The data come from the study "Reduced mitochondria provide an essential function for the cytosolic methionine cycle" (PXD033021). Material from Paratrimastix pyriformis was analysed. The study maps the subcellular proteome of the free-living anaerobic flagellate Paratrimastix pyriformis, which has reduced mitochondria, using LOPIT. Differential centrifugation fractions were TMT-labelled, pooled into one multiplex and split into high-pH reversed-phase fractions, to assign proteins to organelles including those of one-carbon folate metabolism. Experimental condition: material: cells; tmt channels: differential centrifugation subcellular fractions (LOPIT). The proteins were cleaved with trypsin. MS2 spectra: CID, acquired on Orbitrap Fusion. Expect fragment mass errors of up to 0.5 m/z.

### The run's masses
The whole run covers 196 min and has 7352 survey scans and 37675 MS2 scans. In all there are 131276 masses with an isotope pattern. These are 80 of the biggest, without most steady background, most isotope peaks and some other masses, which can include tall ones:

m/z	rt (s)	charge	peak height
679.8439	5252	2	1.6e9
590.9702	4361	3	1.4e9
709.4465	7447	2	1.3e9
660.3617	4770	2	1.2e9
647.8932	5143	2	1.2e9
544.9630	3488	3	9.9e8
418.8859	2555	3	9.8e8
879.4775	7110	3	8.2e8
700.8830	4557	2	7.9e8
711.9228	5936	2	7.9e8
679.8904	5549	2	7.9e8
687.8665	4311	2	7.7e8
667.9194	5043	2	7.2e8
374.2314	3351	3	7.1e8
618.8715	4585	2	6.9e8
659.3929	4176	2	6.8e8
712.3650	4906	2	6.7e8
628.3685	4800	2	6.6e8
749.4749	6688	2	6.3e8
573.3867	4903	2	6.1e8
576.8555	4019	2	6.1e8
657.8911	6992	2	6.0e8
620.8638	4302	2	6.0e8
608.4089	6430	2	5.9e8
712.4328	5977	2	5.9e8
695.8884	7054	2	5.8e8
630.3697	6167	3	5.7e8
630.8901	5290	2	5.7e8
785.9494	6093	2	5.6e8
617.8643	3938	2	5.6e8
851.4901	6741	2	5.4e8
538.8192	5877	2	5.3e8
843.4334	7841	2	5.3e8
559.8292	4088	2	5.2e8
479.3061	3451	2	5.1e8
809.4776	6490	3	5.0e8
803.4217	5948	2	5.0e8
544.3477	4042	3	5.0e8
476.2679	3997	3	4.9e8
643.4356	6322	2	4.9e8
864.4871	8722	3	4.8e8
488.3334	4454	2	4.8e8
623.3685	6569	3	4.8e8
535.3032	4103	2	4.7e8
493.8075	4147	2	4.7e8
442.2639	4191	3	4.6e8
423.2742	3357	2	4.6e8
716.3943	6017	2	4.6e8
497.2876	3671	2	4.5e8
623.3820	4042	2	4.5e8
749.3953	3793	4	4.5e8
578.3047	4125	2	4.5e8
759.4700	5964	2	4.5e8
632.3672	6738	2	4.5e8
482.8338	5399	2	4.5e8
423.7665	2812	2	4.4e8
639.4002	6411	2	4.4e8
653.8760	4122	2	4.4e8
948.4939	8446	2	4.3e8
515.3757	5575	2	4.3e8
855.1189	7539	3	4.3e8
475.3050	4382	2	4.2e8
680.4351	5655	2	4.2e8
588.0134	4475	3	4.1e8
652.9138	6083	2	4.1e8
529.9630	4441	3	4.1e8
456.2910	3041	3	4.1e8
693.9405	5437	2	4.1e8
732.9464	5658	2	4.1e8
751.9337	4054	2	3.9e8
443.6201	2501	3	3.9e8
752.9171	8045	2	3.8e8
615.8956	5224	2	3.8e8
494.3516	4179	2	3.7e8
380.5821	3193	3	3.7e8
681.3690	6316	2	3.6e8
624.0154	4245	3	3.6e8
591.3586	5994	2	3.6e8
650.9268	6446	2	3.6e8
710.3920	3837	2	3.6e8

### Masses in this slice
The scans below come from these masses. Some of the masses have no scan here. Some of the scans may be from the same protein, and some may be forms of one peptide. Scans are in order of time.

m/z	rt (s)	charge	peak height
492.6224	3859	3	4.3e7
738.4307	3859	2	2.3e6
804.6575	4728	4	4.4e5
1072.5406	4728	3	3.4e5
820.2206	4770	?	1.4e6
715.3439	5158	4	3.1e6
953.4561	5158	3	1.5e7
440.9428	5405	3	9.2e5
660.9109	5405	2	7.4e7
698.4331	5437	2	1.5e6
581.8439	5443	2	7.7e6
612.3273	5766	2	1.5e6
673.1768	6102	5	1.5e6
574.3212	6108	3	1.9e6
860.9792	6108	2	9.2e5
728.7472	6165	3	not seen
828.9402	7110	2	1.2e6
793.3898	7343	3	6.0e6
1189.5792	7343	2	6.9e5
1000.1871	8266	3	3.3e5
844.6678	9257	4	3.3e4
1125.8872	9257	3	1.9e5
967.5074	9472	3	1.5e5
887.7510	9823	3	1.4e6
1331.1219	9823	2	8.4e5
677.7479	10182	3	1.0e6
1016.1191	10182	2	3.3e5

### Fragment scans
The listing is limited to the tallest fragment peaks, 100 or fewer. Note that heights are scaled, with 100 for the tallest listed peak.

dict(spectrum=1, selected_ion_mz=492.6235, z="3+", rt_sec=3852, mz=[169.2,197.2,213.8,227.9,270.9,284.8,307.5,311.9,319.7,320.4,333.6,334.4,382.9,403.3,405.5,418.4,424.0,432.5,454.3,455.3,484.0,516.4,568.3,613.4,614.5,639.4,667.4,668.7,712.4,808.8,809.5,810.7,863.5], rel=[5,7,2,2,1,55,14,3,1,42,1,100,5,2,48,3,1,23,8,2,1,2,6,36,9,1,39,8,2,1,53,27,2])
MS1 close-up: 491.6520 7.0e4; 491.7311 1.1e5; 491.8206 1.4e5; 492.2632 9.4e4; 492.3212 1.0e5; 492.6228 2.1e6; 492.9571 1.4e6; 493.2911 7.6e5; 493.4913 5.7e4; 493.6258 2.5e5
Leading candidate: [TMT6plex]-SHNVPVPIVER - 99%
Fragment annotation: b3^2 284.8; y5^2 307.5; b4^2 334.4; b5^2 382.9; y7^2 405.5; b6^2 432.5; b2 454.3; b3 568.3; y5 613.4; y5 13C 614.5; b4 667.4; y6 712.4; y7 809.5; b6 863.5

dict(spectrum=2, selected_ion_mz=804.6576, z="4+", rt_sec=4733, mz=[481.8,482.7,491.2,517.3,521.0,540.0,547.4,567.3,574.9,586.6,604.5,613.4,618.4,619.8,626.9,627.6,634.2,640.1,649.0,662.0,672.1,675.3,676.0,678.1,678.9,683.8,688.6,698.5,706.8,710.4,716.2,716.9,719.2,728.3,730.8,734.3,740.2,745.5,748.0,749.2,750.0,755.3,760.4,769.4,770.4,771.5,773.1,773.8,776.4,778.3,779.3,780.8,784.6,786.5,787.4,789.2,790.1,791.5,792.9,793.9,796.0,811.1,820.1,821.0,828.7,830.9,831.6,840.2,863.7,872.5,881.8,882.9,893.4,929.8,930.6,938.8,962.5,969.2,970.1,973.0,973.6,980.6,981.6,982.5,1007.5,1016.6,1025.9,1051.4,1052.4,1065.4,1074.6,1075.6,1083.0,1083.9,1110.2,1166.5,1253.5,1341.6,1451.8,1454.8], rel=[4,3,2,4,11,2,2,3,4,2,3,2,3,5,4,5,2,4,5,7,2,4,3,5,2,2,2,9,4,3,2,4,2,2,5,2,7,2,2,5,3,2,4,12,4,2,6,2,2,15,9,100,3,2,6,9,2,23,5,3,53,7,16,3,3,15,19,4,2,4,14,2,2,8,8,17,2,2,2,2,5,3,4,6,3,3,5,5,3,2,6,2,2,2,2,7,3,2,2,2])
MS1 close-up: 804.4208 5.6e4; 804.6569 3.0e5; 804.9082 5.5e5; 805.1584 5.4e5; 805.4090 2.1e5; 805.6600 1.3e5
Leading candidate: [TMT6plex]-QEFDSGSADSSNTTPIAANEAC[Carbamidomethyl]K[TMT6plex]K[TMT6plex] - 99%
Fragment annotation: b3 634.2; b13-18^2 or y18-18^3 769.4; b13^2 778.3; y10^2 780.8; b14-18^2 820.1; y11^2 830.9; y12^2 881.8; y13^2 938.8; b7 980.6; b8 1051.4; b8 13C 1052.4; b9 1166.5; b10 1253.5

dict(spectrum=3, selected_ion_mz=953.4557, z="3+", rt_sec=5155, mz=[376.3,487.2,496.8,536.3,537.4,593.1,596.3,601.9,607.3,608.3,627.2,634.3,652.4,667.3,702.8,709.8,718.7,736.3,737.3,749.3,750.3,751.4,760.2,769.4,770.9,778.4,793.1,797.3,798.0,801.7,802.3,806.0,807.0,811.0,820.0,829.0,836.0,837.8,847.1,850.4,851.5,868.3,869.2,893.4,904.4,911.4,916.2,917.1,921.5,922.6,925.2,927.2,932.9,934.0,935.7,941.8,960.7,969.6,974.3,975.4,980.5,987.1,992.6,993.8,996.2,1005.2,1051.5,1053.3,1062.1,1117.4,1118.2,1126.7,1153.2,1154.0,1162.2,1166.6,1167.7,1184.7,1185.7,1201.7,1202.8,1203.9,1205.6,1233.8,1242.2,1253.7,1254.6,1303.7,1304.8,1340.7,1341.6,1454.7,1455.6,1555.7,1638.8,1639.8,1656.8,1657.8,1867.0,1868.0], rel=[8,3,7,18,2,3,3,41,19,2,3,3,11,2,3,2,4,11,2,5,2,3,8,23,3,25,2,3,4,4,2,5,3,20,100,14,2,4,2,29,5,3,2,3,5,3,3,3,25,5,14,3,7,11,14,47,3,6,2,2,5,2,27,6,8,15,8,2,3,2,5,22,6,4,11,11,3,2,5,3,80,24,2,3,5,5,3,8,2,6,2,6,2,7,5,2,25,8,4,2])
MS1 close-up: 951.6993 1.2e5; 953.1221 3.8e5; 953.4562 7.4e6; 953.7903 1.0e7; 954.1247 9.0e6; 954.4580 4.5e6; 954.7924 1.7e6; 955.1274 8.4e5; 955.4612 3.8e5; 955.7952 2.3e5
Compared with scan 2, this peptide measures about 357.26 Da lighter. Shared peaks include that scan's b3, b7, b8, b9, b10 and b13^2. Shifted by that mass, divided by the ion's charge: that scan's y10^2 to 601.9 (y9^2 here), y11^2 to 652.4 (y10^2 here), y13^2 to 760.2 (y12^2 here).
Leading candidate: [TMT6plex]-QEFDSGSADSSNTTPIAANEAC[Carbamidomethyl]K[TMT6plex] - 99%
Fragment annotation: y1 376.3; b2 487.2; y2 536.3; y2 13C 537.4; y9^2 601.9; y3 607.3; y3 13C 608.3; b3 634.3; y10^2 652.4; y4 736.3; y4 13C 737.3; b4 749.3; b4 13C 750.3; y12^2 760.2; b13-18^2 769.4; b13^2 778.4; b14-18^2 820.0; b14^2 829.0; y14^2 847.1; y5 850.4; y5 13C 851.5; b6 893.4; y6 921.5; y6 13C 922.6; b16-18^2 925.2; b16^2 934.0; b17^2 969.6; b7 980.5; y7 992.6; b18^2 1005.2; b8 1051.5; b19^2 1062.1; b20^2 1126.7; b21^2 1162.2; b9 1166.6; b9 13C 1167.7; y9-18 1184.7; y9 1202.8; y9 13C 1203.9; b10 1253.7; b10 13C 1254.6; y10 1303.7; y10 13C 1304.8; b11 1340.7; b11 13C 1341.6; b12 1454.7; b12 13C 1455.6; b13 1555.7; b14 1656.8; b14 13C 1657.8; b16 1867.0; b16 13C 1868.0

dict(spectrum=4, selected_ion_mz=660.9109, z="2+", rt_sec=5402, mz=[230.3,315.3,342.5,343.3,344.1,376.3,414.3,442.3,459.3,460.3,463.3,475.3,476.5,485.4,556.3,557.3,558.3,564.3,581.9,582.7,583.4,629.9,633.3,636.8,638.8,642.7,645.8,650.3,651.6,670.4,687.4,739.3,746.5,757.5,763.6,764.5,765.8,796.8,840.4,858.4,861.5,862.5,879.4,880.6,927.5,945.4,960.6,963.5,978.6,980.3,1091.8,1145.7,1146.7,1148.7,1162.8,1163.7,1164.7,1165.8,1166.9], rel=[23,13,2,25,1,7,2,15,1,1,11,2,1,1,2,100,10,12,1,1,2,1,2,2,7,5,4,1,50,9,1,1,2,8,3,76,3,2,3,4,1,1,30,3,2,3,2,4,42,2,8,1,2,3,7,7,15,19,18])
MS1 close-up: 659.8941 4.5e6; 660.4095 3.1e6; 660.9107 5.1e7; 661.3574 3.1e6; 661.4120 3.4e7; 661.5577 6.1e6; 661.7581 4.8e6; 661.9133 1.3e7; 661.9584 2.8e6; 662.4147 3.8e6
Leading candidate: [TMT6plex]-IVDISTSK[TMT6plex] - 99%
Fragment annotation: a1 315.3; b1 343.3; y1 376.3; a2 414.3; b2 442.3; y2 463.3; b3 557.3; b3 13C 558.3; y3 564.3; y4-18 633.3; precursor-18^2 651.6; b4 670.4; y5-18 746.5; b5 757.5; y5 764.5; b6-18 840.4; b6 858.4; y6 879.4; y6 13C 880.6; b7 945.4; y7 978.6

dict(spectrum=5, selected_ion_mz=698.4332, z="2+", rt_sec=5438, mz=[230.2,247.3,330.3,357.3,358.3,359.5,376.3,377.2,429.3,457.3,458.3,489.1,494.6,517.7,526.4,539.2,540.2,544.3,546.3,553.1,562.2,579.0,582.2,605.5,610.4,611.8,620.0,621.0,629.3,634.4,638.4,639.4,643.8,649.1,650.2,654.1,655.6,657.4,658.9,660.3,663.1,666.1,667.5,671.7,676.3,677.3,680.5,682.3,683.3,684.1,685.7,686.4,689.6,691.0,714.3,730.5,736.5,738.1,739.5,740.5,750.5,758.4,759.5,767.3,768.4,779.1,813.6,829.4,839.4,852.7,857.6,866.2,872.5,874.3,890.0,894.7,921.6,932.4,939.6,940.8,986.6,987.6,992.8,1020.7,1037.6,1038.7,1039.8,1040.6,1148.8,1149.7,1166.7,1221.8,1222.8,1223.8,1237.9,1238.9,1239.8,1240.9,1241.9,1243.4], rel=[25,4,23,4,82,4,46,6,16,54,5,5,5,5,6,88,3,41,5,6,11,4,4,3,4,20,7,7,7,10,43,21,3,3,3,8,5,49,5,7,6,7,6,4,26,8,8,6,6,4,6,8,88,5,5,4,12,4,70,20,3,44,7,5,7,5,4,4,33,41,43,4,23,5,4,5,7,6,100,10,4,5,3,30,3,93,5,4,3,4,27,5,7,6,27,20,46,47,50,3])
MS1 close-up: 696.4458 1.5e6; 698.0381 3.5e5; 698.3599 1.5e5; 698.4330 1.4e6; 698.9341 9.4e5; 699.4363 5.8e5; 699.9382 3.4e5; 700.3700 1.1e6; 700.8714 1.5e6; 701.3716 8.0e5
Leading candidate: [TMT6plex]-QVSLTVYK[TMT6plex] - 99%
Fragment annotation: a1 330.3; b1 358.3; b1 13C 359.5; y1 376.3; y1 13C 377.2; a2 429.3; b2 457.3; b2 13C 458.3; b3-18 526.4; y2 539.2; y2 13C 540.2; b3 544.3; y3 638.4; b4 657.4; precursor-18^2 689.6; a5 730.5; y4 739.5; y4 13C 740.5; b5 758.4; b5 13C 759.5; y5 852.7; b6 857.6; y6-18 921.6; y6 939.6; y6 13C 940.8; b7 1020.7; y7 1038.7; y7 13C 1039.8

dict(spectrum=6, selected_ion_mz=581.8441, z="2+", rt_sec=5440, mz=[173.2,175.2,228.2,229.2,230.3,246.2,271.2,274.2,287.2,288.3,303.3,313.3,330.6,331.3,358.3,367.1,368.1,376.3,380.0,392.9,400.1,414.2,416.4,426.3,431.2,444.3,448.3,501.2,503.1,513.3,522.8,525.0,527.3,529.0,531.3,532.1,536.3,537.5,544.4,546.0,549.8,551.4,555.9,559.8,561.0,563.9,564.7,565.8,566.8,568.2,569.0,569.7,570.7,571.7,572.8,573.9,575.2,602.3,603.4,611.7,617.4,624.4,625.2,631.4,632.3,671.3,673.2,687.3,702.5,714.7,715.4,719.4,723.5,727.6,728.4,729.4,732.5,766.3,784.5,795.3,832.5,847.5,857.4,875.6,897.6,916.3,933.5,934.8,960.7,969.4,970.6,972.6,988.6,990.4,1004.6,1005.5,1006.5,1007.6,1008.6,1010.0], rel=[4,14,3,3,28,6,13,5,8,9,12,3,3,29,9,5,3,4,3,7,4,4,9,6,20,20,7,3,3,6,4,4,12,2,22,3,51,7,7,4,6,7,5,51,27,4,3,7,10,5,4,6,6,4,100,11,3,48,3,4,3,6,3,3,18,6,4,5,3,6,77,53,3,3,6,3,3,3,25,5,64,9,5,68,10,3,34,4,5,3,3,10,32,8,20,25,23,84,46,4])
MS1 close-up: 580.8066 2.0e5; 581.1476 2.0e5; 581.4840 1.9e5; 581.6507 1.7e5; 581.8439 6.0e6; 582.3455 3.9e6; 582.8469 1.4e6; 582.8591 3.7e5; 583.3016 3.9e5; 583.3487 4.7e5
Leading candidate: [TMT6plex]-TLSALC[Carbamidomethyl]LR - 99%
Fragment annotation: y1 175.2; y2-17 271.2; y2 288.3; a1 303.3; b1 331.3; a2 416.4; b2-18 426.3; y3-17 431.2; b2 444.3; y3 448.3; b3-18 513.3; b3 531.3; precursor-18^2 572.8; b4 602.3; b4 13C 603.4; y5 632.3; b5 715.4; y6 719.4; y7 832.5; a6 847.5; b6-18 857.4; b6 875.6; b7-18 970.6; b7 988.6

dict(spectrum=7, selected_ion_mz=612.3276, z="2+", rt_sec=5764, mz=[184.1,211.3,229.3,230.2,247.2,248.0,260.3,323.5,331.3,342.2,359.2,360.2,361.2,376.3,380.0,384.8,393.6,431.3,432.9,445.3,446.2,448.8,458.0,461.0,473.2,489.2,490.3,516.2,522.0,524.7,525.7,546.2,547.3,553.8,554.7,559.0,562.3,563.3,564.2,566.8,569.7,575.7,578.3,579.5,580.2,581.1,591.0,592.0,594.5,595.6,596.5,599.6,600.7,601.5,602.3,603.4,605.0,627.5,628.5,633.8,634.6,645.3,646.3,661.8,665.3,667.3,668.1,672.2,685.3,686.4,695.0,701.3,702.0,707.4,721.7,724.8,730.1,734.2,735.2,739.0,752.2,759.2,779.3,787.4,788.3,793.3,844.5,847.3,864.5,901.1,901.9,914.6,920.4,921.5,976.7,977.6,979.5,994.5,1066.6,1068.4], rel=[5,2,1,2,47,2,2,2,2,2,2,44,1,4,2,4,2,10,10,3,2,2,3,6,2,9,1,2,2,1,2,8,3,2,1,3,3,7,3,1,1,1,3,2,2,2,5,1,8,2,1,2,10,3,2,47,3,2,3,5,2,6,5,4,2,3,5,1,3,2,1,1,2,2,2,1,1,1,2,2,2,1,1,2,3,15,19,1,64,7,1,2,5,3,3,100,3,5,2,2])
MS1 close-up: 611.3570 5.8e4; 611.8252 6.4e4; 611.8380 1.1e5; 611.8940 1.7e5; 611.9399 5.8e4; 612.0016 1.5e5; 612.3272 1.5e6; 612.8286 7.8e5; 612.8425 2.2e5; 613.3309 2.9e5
Leading candidate: no peptide assigned

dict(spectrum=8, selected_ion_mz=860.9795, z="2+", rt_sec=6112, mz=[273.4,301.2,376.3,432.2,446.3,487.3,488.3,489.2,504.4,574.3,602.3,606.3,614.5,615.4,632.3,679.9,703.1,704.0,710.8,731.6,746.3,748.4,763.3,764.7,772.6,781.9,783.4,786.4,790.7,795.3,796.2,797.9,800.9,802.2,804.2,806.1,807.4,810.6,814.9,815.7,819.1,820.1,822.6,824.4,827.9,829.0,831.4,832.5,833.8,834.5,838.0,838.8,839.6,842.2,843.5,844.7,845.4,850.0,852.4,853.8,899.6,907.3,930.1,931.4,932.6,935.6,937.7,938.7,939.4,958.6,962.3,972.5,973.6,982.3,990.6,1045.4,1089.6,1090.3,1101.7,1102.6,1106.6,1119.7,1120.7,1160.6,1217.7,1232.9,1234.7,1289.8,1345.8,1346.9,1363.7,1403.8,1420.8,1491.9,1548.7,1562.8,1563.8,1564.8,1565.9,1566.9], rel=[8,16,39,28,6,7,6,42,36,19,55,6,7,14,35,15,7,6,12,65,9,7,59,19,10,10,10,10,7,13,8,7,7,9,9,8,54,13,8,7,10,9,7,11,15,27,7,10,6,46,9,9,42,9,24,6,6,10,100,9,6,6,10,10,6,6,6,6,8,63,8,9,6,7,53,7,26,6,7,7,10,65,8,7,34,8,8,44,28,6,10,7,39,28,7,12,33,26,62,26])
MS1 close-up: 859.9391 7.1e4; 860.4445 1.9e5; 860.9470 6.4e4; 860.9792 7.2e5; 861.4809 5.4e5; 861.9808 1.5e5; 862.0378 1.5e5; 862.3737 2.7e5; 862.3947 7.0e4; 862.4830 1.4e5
Leading candidate: [TMT6plex]-AMGIEQVMQQK[TMT6plex] - 99%
Fragment annotation: a1 273.4; b1 301.2; y1 376.3; b2 432.2; y2-17 487.3; b3 489.2; y2 504.4; b4 602.3; y3-18 614.5; y3-17 615.4; y3 632.3; y10^2 710.8; b5 731.6; y4 763.3; a6 831.4; precursor-18^2 852.4; b7 958.6; y6 990.6; b8 1089.6; y7-18 1101.7; y7-17 1102.6; y7 1119.7; y7 13C 1120.7; b9 1217.7; y8 1232.9; y9 1289.8; b10 1345.8; b10 13C 1346.9; y10-17 1403.8; y10 1420.8

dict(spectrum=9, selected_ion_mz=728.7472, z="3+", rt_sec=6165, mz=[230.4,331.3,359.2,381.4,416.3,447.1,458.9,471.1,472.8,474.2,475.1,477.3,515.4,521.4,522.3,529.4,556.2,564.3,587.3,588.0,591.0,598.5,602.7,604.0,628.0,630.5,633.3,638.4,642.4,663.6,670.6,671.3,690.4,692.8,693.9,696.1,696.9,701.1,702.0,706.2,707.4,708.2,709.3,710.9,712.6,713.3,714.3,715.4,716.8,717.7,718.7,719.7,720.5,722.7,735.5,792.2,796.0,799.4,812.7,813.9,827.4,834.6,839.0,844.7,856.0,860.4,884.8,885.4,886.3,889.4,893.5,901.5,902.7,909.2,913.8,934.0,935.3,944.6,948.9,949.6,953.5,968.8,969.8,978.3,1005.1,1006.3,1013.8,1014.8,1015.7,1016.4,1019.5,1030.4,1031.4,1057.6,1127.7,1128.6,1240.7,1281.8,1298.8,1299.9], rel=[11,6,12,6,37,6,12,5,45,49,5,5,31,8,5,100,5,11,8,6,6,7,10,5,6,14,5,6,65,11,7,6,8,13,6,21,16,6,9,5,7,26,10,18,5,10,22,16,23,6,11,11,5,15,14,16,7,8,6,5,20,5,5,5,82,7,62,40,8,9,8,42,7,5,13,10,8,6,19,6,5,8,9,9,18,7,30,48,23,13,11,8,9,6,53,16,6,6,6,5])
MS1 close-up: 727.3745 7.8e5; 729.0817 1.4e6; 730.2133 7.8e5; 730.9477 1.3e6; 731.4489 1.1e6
Leading candidate: [TMT6plex]-EDLK[TMT6plex]LPEGELADQIR - 99%
Fragment annotation: a1 331.3; b1 359.2; y3 416.3; b4^2 472.8; b2 474.2; b2 13C 475.1; b5^2 529.4; y10^2 564.3; b3 587.3; b7^2 642.4; precursor-18^3 722.7; b9^2 735.5; b10^2 792.2; y12^2 799.4; b11^2 or y7-17 827.4; y13^2 856.0; b12^2 884.8; y8 901.5; y8 13C 902.7; y14^2 913.8; b4 944.6; b13^2 948.9; b5 1057.6; y10 1127.7; y10 13C 1128.6; y11 1240.7

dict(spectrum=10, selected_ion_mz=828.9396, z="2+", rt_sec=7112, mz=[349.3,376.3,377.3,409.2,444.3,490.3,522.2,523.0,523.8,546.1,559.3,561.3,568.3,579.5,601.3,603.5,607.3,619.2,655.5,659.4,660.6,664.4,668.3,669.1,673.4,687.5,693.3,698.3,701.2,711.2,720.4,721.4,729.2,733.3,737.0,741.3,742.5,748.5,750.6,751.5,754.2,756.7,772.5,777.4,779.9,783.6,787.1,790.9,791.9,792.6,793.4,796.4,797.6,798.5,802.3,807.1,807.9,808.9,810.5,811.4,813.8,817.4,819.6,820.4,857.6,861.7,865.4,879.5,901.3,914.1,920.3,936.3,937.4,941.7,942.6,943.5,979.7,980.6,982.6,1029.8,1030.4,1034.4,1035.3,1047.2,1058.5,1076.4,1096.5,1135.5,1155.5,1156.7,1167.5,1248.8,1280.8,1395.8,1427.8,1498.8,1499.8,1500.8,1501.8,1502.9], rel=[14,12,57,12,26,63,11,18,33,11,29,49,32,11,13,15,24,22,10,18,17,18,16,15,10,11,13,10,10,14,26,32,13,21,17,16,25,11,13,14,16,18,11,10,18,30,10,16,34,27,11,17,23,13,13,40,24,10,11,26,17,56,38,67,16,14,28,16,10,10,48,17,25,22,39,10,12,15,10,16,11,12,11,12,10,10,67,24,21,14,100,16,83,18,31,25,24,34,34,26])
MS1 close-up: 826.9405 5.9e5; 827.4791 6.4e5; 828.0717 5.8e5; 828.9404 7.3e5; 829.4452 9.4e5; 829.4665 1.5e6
Leading candidate: [TMT6plex]-FLAC[Carbamidomethyl]AQNTLFSR - 99%
Fragment annotation: b1 377.3; y3 409.2; b2 490.3; y4 522.2; b3 561.3; b4 721.4; precursor-18^2 820.4; y7 865.4; y8 936.3; b7 1034.4; y9 1096.5; b8 1135.5; y10 1167.5; b9 1248.8; y11 1280.8; b10 1395.8

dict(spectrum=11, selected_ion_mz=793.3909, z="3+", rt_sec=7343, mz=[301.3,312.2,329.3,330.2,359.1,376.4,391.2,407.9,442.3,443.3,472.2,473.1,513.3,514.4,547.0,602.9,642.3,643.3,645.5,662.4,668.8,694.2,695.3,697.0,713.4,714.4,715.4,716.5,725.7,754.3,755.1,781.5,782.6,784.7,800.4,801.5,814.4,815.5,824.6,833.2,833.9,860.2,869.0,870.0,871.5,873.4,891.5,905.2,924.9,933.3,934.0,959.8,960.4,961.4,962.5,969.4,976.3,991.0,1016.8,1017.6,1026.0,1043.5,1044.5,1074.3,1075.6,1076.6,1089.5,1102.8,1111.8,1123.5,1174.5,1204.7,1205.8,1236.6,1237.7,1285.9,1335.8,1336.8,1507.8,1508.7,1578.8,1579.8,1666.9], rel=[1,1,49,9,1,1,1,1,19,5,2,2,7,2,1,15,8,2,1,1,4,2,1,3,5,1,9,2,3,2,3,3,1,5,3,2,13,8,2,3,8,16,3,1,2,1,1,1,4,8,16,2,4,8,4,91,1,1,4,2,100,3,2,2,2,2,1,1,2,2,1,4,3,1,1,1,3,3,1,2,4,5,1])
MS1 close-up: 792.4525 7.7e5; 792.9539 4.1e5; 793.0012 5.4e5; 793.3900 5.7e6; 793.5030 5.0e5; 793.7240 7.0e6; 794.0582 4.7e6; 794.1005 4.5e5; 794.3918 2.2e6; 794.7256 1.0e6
Leading candidate: [TMT6plex]-AGDEIVFNEMGDASAEALPGR - 99%
Fragment annotation: y3 329.3; y4 442.3; y4 13C 443.3; y5 513.3; y5 13C 514.4; b9^2 602.9; y6 642.3; y6 13C 643.3; b11^2 697.0; y7 713.4; y7 13C 714.4; b5 715.4; b5 13C 716.5; b12^2 754.3; y8 800.4; y8 13C 801.5; b6 814.4; b6 13C 815.5; b14^2 833.9; b15^2 869.0; b16^2 933.3; b7 961.4; b7 13C 962.5; b17^2 969.4; y11 1043.5; y11 13C 1044.5; b8 1075.6; b8 13C 1076.6; b9 1204.7; b9 13C 1205.8; b10 1335.8; b10 13C 1336.8; b13 1578.8; b13 13C 1579.8

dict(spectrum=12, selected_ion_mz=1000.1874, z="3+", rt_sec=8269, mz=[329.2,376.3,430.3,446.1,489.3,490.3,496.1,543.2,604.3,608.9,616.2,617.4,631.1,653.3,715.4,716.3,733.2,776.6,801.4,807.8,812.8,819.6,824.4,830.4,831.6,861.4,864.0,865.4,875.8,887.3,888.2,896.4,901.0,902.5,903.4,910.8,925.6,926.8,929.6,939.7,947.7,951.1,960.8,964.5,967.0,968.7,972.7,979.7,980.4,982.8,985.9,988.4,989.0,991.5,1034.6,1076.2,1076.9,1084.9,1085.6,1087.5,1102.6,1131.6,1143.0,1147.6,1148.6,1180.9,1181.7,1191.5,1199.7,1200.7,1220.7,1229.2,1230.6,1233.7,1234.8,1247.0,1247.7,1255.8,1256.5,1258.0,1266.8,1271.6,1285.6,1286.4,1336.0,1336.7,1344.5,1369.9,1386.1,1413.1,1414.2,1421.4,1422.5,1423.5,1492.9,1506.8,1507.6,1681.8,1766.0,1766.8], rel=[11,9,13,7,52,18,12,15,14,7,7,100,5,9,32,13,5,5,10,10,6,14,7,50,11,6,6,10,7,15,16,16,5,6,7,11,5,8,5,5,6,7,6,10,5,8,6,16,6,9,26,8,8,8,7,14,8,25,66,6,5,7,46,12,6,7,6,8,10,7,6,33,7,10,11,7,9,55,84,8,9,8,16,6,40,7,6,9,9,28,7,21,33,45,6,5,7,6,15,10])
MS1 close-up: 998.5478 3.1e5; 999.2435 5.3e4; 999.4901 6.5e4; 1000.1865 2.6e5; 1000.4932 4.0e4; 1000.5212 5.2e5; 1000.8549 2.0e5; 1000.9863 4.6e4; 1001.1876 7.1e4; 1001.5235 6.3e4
Leading candidate: [TMT6plex]-VTIGDDGFLTLMSADNETREDLK[TMT6plex] - 99%
Fragment annotation: b1 329.2; y1 376.3; b2 430.3; y2 489.3; y2 13C 490.3; b3 543.2; y3 604.3; y8^2 617.4; b5 715.4; b5 13C 716.3; y12^2 or y20^3 819.6; b6 830.4; b6 13C 831.6; y13^2 875.8; b7 887.3; y15^2 982.8; b8 1034.6; y17-18^2 1076.2; y17^2 1084.9; y7-17 1102.6; y18^2 1143.0; b9 1147.6; b9 13C 1148.6; b10-18 1230.6; y8 1233.7; b21^2 1255.8; y21^2 1285.6; y22^2 1336.0; b12 1492.9; y11 1506.8; b15 1766.0; b15 13C 1766.8

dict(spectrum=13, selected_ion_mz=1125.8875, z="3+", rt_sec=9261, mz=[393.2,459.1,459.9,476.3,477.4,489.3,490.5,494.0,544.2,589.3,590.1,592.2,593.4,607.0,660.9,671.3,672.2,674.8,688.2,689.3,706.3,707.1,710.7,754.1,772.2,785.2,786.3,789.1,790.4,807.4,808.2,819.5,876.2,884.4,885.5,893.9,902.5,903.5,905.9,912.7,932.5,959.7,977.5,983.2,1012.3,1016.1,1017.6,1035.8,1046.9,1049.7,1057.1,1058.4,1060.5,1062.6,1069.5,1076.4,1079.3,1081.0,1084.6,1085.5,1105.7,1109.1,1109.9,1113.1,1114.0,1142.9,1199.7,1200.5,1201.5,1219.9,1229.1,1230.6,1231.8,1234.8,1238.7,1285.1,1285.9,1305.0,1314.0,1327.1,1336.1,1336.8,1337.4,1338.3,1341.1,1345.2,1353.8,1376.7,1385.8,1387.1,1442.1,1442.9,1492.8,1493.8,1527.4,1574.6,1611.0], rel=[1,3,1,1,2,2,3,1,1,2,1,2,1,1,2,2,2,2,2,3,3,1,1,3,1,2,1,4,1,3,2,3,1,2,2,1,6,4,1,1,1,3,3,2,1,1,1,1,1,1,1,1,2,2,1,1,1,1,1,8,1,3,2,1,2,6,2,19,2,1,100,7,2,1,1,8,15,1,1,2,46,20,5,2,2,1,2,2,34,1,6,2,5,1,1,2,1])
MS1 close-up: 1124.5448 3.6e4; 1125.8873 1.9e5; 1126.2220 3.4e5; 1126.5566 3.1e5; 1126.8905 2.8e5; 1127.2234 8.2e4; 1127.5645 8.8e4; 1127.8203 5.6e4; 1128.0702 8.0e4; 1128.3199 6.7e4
Relative to scan 12, the neutral mass is about 377.10 Da heavier. Shared peaks include that scan's y2, y15^2, y18^2, y21^2 and y22^2. Moved by the same mass: scan 12's b1 to 706.3 (b6 here), b2 to 807.4 (b7 here).
Leading candidate: NDYTLVTIGDDGFLTLMSADNETREDLK[TMT6plex] - 99%
Fragment annotation: y2 489.3; b5-18 589.3; b5-18 13C 590.1; b6-17 689.3; b6 706.3; b6 13C 707.1; b7 807.4; b8-18 902.5; b9 977.5; y15^2 983.2; y18^2 1142.9; y19^2 1200.5; y20^2 1229.1; y21^2 1285.1; y22^2 1336.1

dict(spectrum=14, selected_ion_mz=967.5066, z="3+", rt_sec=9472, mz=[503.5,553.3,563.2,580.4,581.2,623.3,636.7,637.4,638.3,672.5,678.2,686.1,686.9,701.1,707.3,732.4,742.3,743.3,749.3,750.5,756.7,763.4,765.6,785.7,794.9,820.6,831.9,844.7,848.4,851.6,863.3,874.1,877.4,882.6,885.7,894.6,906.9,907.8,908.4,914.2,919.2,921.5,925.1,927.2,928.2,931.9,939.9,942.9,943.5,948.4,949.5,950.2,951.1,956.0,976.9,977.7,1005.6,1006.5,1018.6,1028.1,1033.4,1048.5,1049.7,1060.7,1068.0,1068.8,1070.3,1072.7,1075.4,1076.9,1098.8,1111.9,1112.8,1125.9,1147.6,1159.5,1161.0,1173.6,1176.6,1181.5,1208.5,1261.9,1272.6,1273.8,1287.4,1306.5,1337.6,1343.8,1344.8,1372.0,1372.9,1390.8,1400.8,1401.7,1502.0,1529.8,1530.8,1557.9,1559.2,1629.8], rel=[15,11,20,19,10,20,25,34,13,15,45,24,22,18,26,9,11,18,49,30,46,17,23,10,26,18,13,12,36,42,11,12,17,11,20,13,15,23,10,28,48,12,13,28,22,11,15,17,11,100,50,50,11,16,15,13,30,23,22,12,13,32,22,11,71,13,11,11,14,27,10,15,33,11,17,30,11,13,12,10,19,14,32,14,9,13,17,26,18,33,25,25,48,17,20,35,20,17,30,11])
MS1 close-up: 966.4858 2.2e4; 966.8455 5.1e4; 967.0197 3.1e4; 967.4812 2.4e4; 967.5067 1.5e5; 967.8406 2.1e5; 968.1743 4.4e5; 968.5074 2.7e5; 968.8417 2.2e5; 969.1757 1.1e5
Leading candidate: [TMT6plex]-SLDAFGQGPGLVEGPVVVTVADC[Carbamidomethyl]LDR - 99%
Fragment annotation: y4 563.2; y5 678.2; y13^2 701.1; y6 749.3; y6 13C 750.5; b5 763.4; y14^2 765.6; b6 820.6; y7 848.4; b17^2 927.2; b7 or y18^2 948.4; b18^2 or y19^2 976.9; b8 1005.6; b8 13C 1006.5; y9 1048.5; y9 13C 1049.7; b20-18^2 1068.0; b20^2 1076.9; y10 1147.6; b11 1272.6; b11 13C 1273.8; b24^2 1306.5; y12 1343.8; y12 13C 1344.8; b12 1372.0; b12 13C 1372.9; y13 1400.8; y13 13C 1401.7; y14 1529.8; y14 13C 1530.8; b14 1557.9

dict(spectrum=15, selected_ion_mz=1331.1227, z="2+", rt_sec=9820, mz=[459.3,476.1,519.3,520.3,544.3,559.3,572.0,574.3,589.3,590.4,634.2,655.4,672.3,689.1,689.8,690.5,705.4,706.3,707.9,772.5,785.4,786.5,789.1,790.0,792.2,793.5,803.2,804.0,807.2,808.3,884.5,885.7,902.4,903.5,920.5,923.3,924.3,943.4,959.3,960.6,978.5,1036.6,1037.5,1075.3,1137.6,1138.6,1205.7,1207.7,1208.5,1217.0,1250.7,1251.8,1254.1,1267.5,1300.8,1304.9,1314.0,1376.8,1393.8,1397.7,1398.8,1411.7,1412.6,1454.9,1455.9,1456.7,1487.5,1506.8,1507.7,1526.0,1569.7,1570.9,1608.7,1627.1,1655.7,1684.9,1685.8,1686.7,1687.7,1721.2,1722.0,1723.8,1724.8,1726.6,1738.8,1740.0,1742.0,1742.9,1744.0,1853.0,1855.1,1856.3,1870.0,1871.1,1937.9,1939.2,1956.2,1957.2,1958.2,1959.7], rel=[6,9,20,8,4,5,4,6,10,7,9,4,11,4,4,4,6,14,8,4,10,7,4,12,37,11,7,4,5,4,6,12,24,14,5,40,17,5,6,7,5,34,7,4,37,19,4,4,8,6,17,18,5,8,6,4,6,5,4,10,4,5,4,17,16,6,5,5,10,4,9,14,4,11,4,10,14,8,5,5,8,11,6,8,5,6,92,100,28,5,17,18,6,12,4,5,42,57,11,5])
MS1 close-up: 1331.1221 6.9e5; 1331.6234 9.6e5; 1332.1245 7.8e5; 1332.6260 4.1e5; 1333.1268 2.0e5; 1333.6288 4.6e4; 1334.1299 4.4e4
Relative to scan 13, the neutral mass is about 714.41 Da lighter. Shared peaks include that scan's b6. Shifted by that mass, divided by the ion's charge: scan 13's y18^2 to 785.4 (y14^2 here), y22^2 to 978.5 (y18^2 here).
Leading candidate: NDYTLVTIGDDGFLTLMSADNETR - 99%
Fragment annotation: b4-18 476.1; y4 519.3; y4 13C 520.3; b5-18 589.3; y5 634.2; y6 705.4; b6 706.3; y14^2 785.4; y7 792.2; b8-18 902.4; b8 920.5; y8 923.3; y8 13C 924.3; b9-17 960.6; y18^2 978.5; y9 1036.6; y9 13C 1037.5; y10 1137.6; y10 13C 1138.6; b11 1207.7; y11 1250.7; b13-18 1393.8; y12 1397.7; y12 13C 1398.8; b13 1411.7; b13 13C 1412.6; y13 1454.9; y13 13C 1455.9; b14-18 1506.8; b14-17 1507.7; y14 1569.7; b15-17 1608.7; y15 1684.9; b16-17 1722.0; y16-18 1723.8; b16 1738.8; y16 1742.0; y16 13C 1742.9; b17-17 1853.0; y17 1855.1; b17 1870.0; y18-18 1937.9; y18 1956.2; b18 1957.2; b18 13C 1958.2

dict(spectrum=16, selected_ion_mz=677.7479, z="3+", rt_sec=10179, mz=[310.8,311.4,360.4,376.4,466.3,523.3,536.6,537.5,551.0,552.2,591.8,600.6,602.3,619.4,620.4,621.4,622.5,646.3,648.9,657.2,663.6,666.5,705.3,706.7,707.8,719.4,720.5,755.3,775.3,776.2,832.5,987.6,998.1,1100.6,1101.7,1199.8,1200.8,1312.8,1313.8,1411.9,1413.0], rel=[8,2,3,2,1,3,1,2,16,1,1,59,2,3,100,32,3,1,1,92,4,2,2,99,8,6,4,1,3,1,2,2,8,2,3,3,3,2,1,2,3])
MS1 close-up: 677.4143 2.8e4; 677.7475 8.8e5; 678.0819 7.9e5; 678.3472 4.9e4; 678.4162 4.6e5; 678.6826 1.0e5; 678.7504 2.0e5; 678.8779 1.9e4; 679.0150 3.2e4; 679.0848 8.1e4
Leading candidate: [TMT6plex]-GLVFEPDIVLVPFK[TMT6plex] - 99%
Fragment annotation: y3^2 310.8; y4^2 360.4; y1 376.4; y2 523.3; b8^2 551.0; b9^2 600.6; y3 620.4; y3 13C 621.4; b10^2 657.2; b11^2 706.7; y4 719.4; b5 775.3; b5 13C 776.2; y5 832.5; b7 987.6; b8 1100.6; b9 1199.8; b9 13C 1200.8; b10 1312.8; b10 13C 1313.8; b11 1411.9

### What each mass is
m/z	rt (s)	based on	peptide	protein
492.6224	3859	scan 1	[TMT6plex]-SHNVPVPIVER	Eukaryotic translation initiation factor 5A (A0ABQ8UHU4)
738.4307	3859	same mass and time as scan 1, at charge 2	[TMT6plex]-SHNVPVPIVER	Eukaryotic translation initiation factor 5A (A0ABQ8UHU4)
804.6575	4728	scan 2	[TMT6plex]-QEFDSGSADSSNTTPIAANEAC[Carbamidomethyl]K[TMT6plex]K[TMT6plex]	Eukaryotic translation initiation factor 5A (A0ABQ8UHU4)
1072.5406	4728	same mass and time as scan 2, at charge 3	[TMT6plex]-QEFDSGSADSSNTTPIAANEAC[Carbamidomethyl]K[TMT6plex]K[TMT6plex]	Eukaryotic translation initiation factor 5A (A0ABQ8UHU4)
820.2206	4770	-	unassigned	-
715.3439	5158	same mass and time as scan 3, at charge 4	[TMT6plex]-QEFDSGSADSSNTTPIAANEAC[Carbamidomethyl]K[TMT6plex]	Eukaryotic translation initiation factor 5A (A0ABQ8UHU4)
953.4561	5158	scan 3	[TMT6plex]-QEFDSGSADSSNTTPIAANEAC[Carbamidomethyl]K[TMT6plex]	Eukaryotic translation initiation factor 5A (A0ABQ8UHU4)
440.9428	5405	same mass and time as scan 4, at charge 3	[TMT6plex]-IVDISTSK[TMT6plex]	Eukaryotic translation initiation factor 5A (A0ABQ8UHU4)
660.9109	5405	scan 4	[TMT6plex]-IVDISTSK[TMT6plex]	Eukaryotic translation initiation factor 5A (A0ABQ8UHU4)
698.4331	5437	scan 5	[TMT6plex]-QVSLTVYK[TMT6plex]	Eukaryotic translation initiation factor 5A (A0ABQ8UHU4)
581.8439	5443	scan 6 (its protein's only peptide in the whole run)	[TMT6plex]-TLSALC[Carbamidomethyl]LR	Hydrolase (A0ABQ8UNH1) (rests on one peptide)
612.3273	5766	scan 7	unassigned	-
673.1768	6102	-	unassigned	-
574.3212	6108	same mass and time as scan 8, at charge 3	[TMT6plex]-AMGIEQVMQQK[TMT6plex]	Eukaryotic translation initiation factor 5A (A0ABQ8UHU4)
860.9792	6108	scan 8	[TMT6plex]-AMGIEQVMQQK[TMT6plex]	Eukaryotic translation initiation factor 5A (A0ABQ8UHU4)
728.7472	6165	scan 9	[TMT6plex]-EDLK[TMT6plex]LPEGELADQIR	Eukaryotic translation initiation factor 5A (A0ABQ8UHU4)
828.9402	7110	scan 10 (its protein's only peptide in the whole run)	[TMT6plex]-FLAC[Carbamidomethyl]AQNTLFSR	Primary ciliary dyskinesia protein 1 (A0ABQ8UKS9) (rests on one peptide)
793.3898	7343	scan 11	[TMT6plex]-AGDEIVFNEMGDASAEALPGR	DnaJ shv (A0ABQ8UJH6)
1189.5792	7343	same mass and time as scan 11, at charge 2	[TMT6plex]-AGDEIVFNEMGDASAEALPGR	DnaJ shv (A0ABQ8UJH6)
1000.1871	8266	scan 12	[TMT6plex]-VTIGDDGFLTLMSADNETREDLK[TMT6plex]	Eukaryotic translation initiation factor 5A (A0ABQ8UHU4)
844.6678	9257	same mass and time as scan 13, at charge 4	NDYTLVTIGDDGFLTLMSADNETREDLK[TMT6plex]	Eukaryotic translation initiation factor 5A (A0ABQ8UHU4)
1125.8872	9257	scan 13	NDYTLVTIGDDGFLTLMSADNETREDLK[TMT6plex]	Eukaryotic translation initiation factor 5A (A0ABQ8UHU4)
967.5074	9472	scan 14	[TMT6plex]-SLDAFGQGPGLVEGPVVVTVADC[Carbamidomethyl]LDR	REJ domain (A0ABQ8UDE2)
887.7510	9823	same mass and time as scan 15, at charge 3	NDYTLVTIGDDGFLTLMSADNETR	Eukaryotic translation initiation factor 5A (A0ABQ8UHU4)
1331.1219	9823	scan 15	NDYTLVTIGDDGFLTLMSADNETR	Eukaryotic translation initiation factor 5A (A0ABQ8UHU4)
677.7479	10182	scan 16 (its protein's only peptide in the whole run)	[TMT6plex]-GLVFEPDIVLVPFK[TMT6plex]	Uncharacterized protein (A0ABQ8UMH8) (rests on one peptide)
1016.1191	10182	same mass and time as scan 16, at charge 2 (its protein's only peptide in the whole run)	[TMT6plex]-GLVFEPDIVLVPFK[TMT6plex]	Uncharacterized protein (A0ABQ8UMH8) (rests on one peptide)

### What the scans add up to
- Scans 1, 2, 3, 4, 5, 8, 9, 12, 13 and 15: 10 peptides of Eukaryotic translation initiation factor 5A (PAPYR_5314, A0ABQ8UHU4). These scans cover residues 7-30, 43-50, 79-128 and 140-158 of its 161 residues.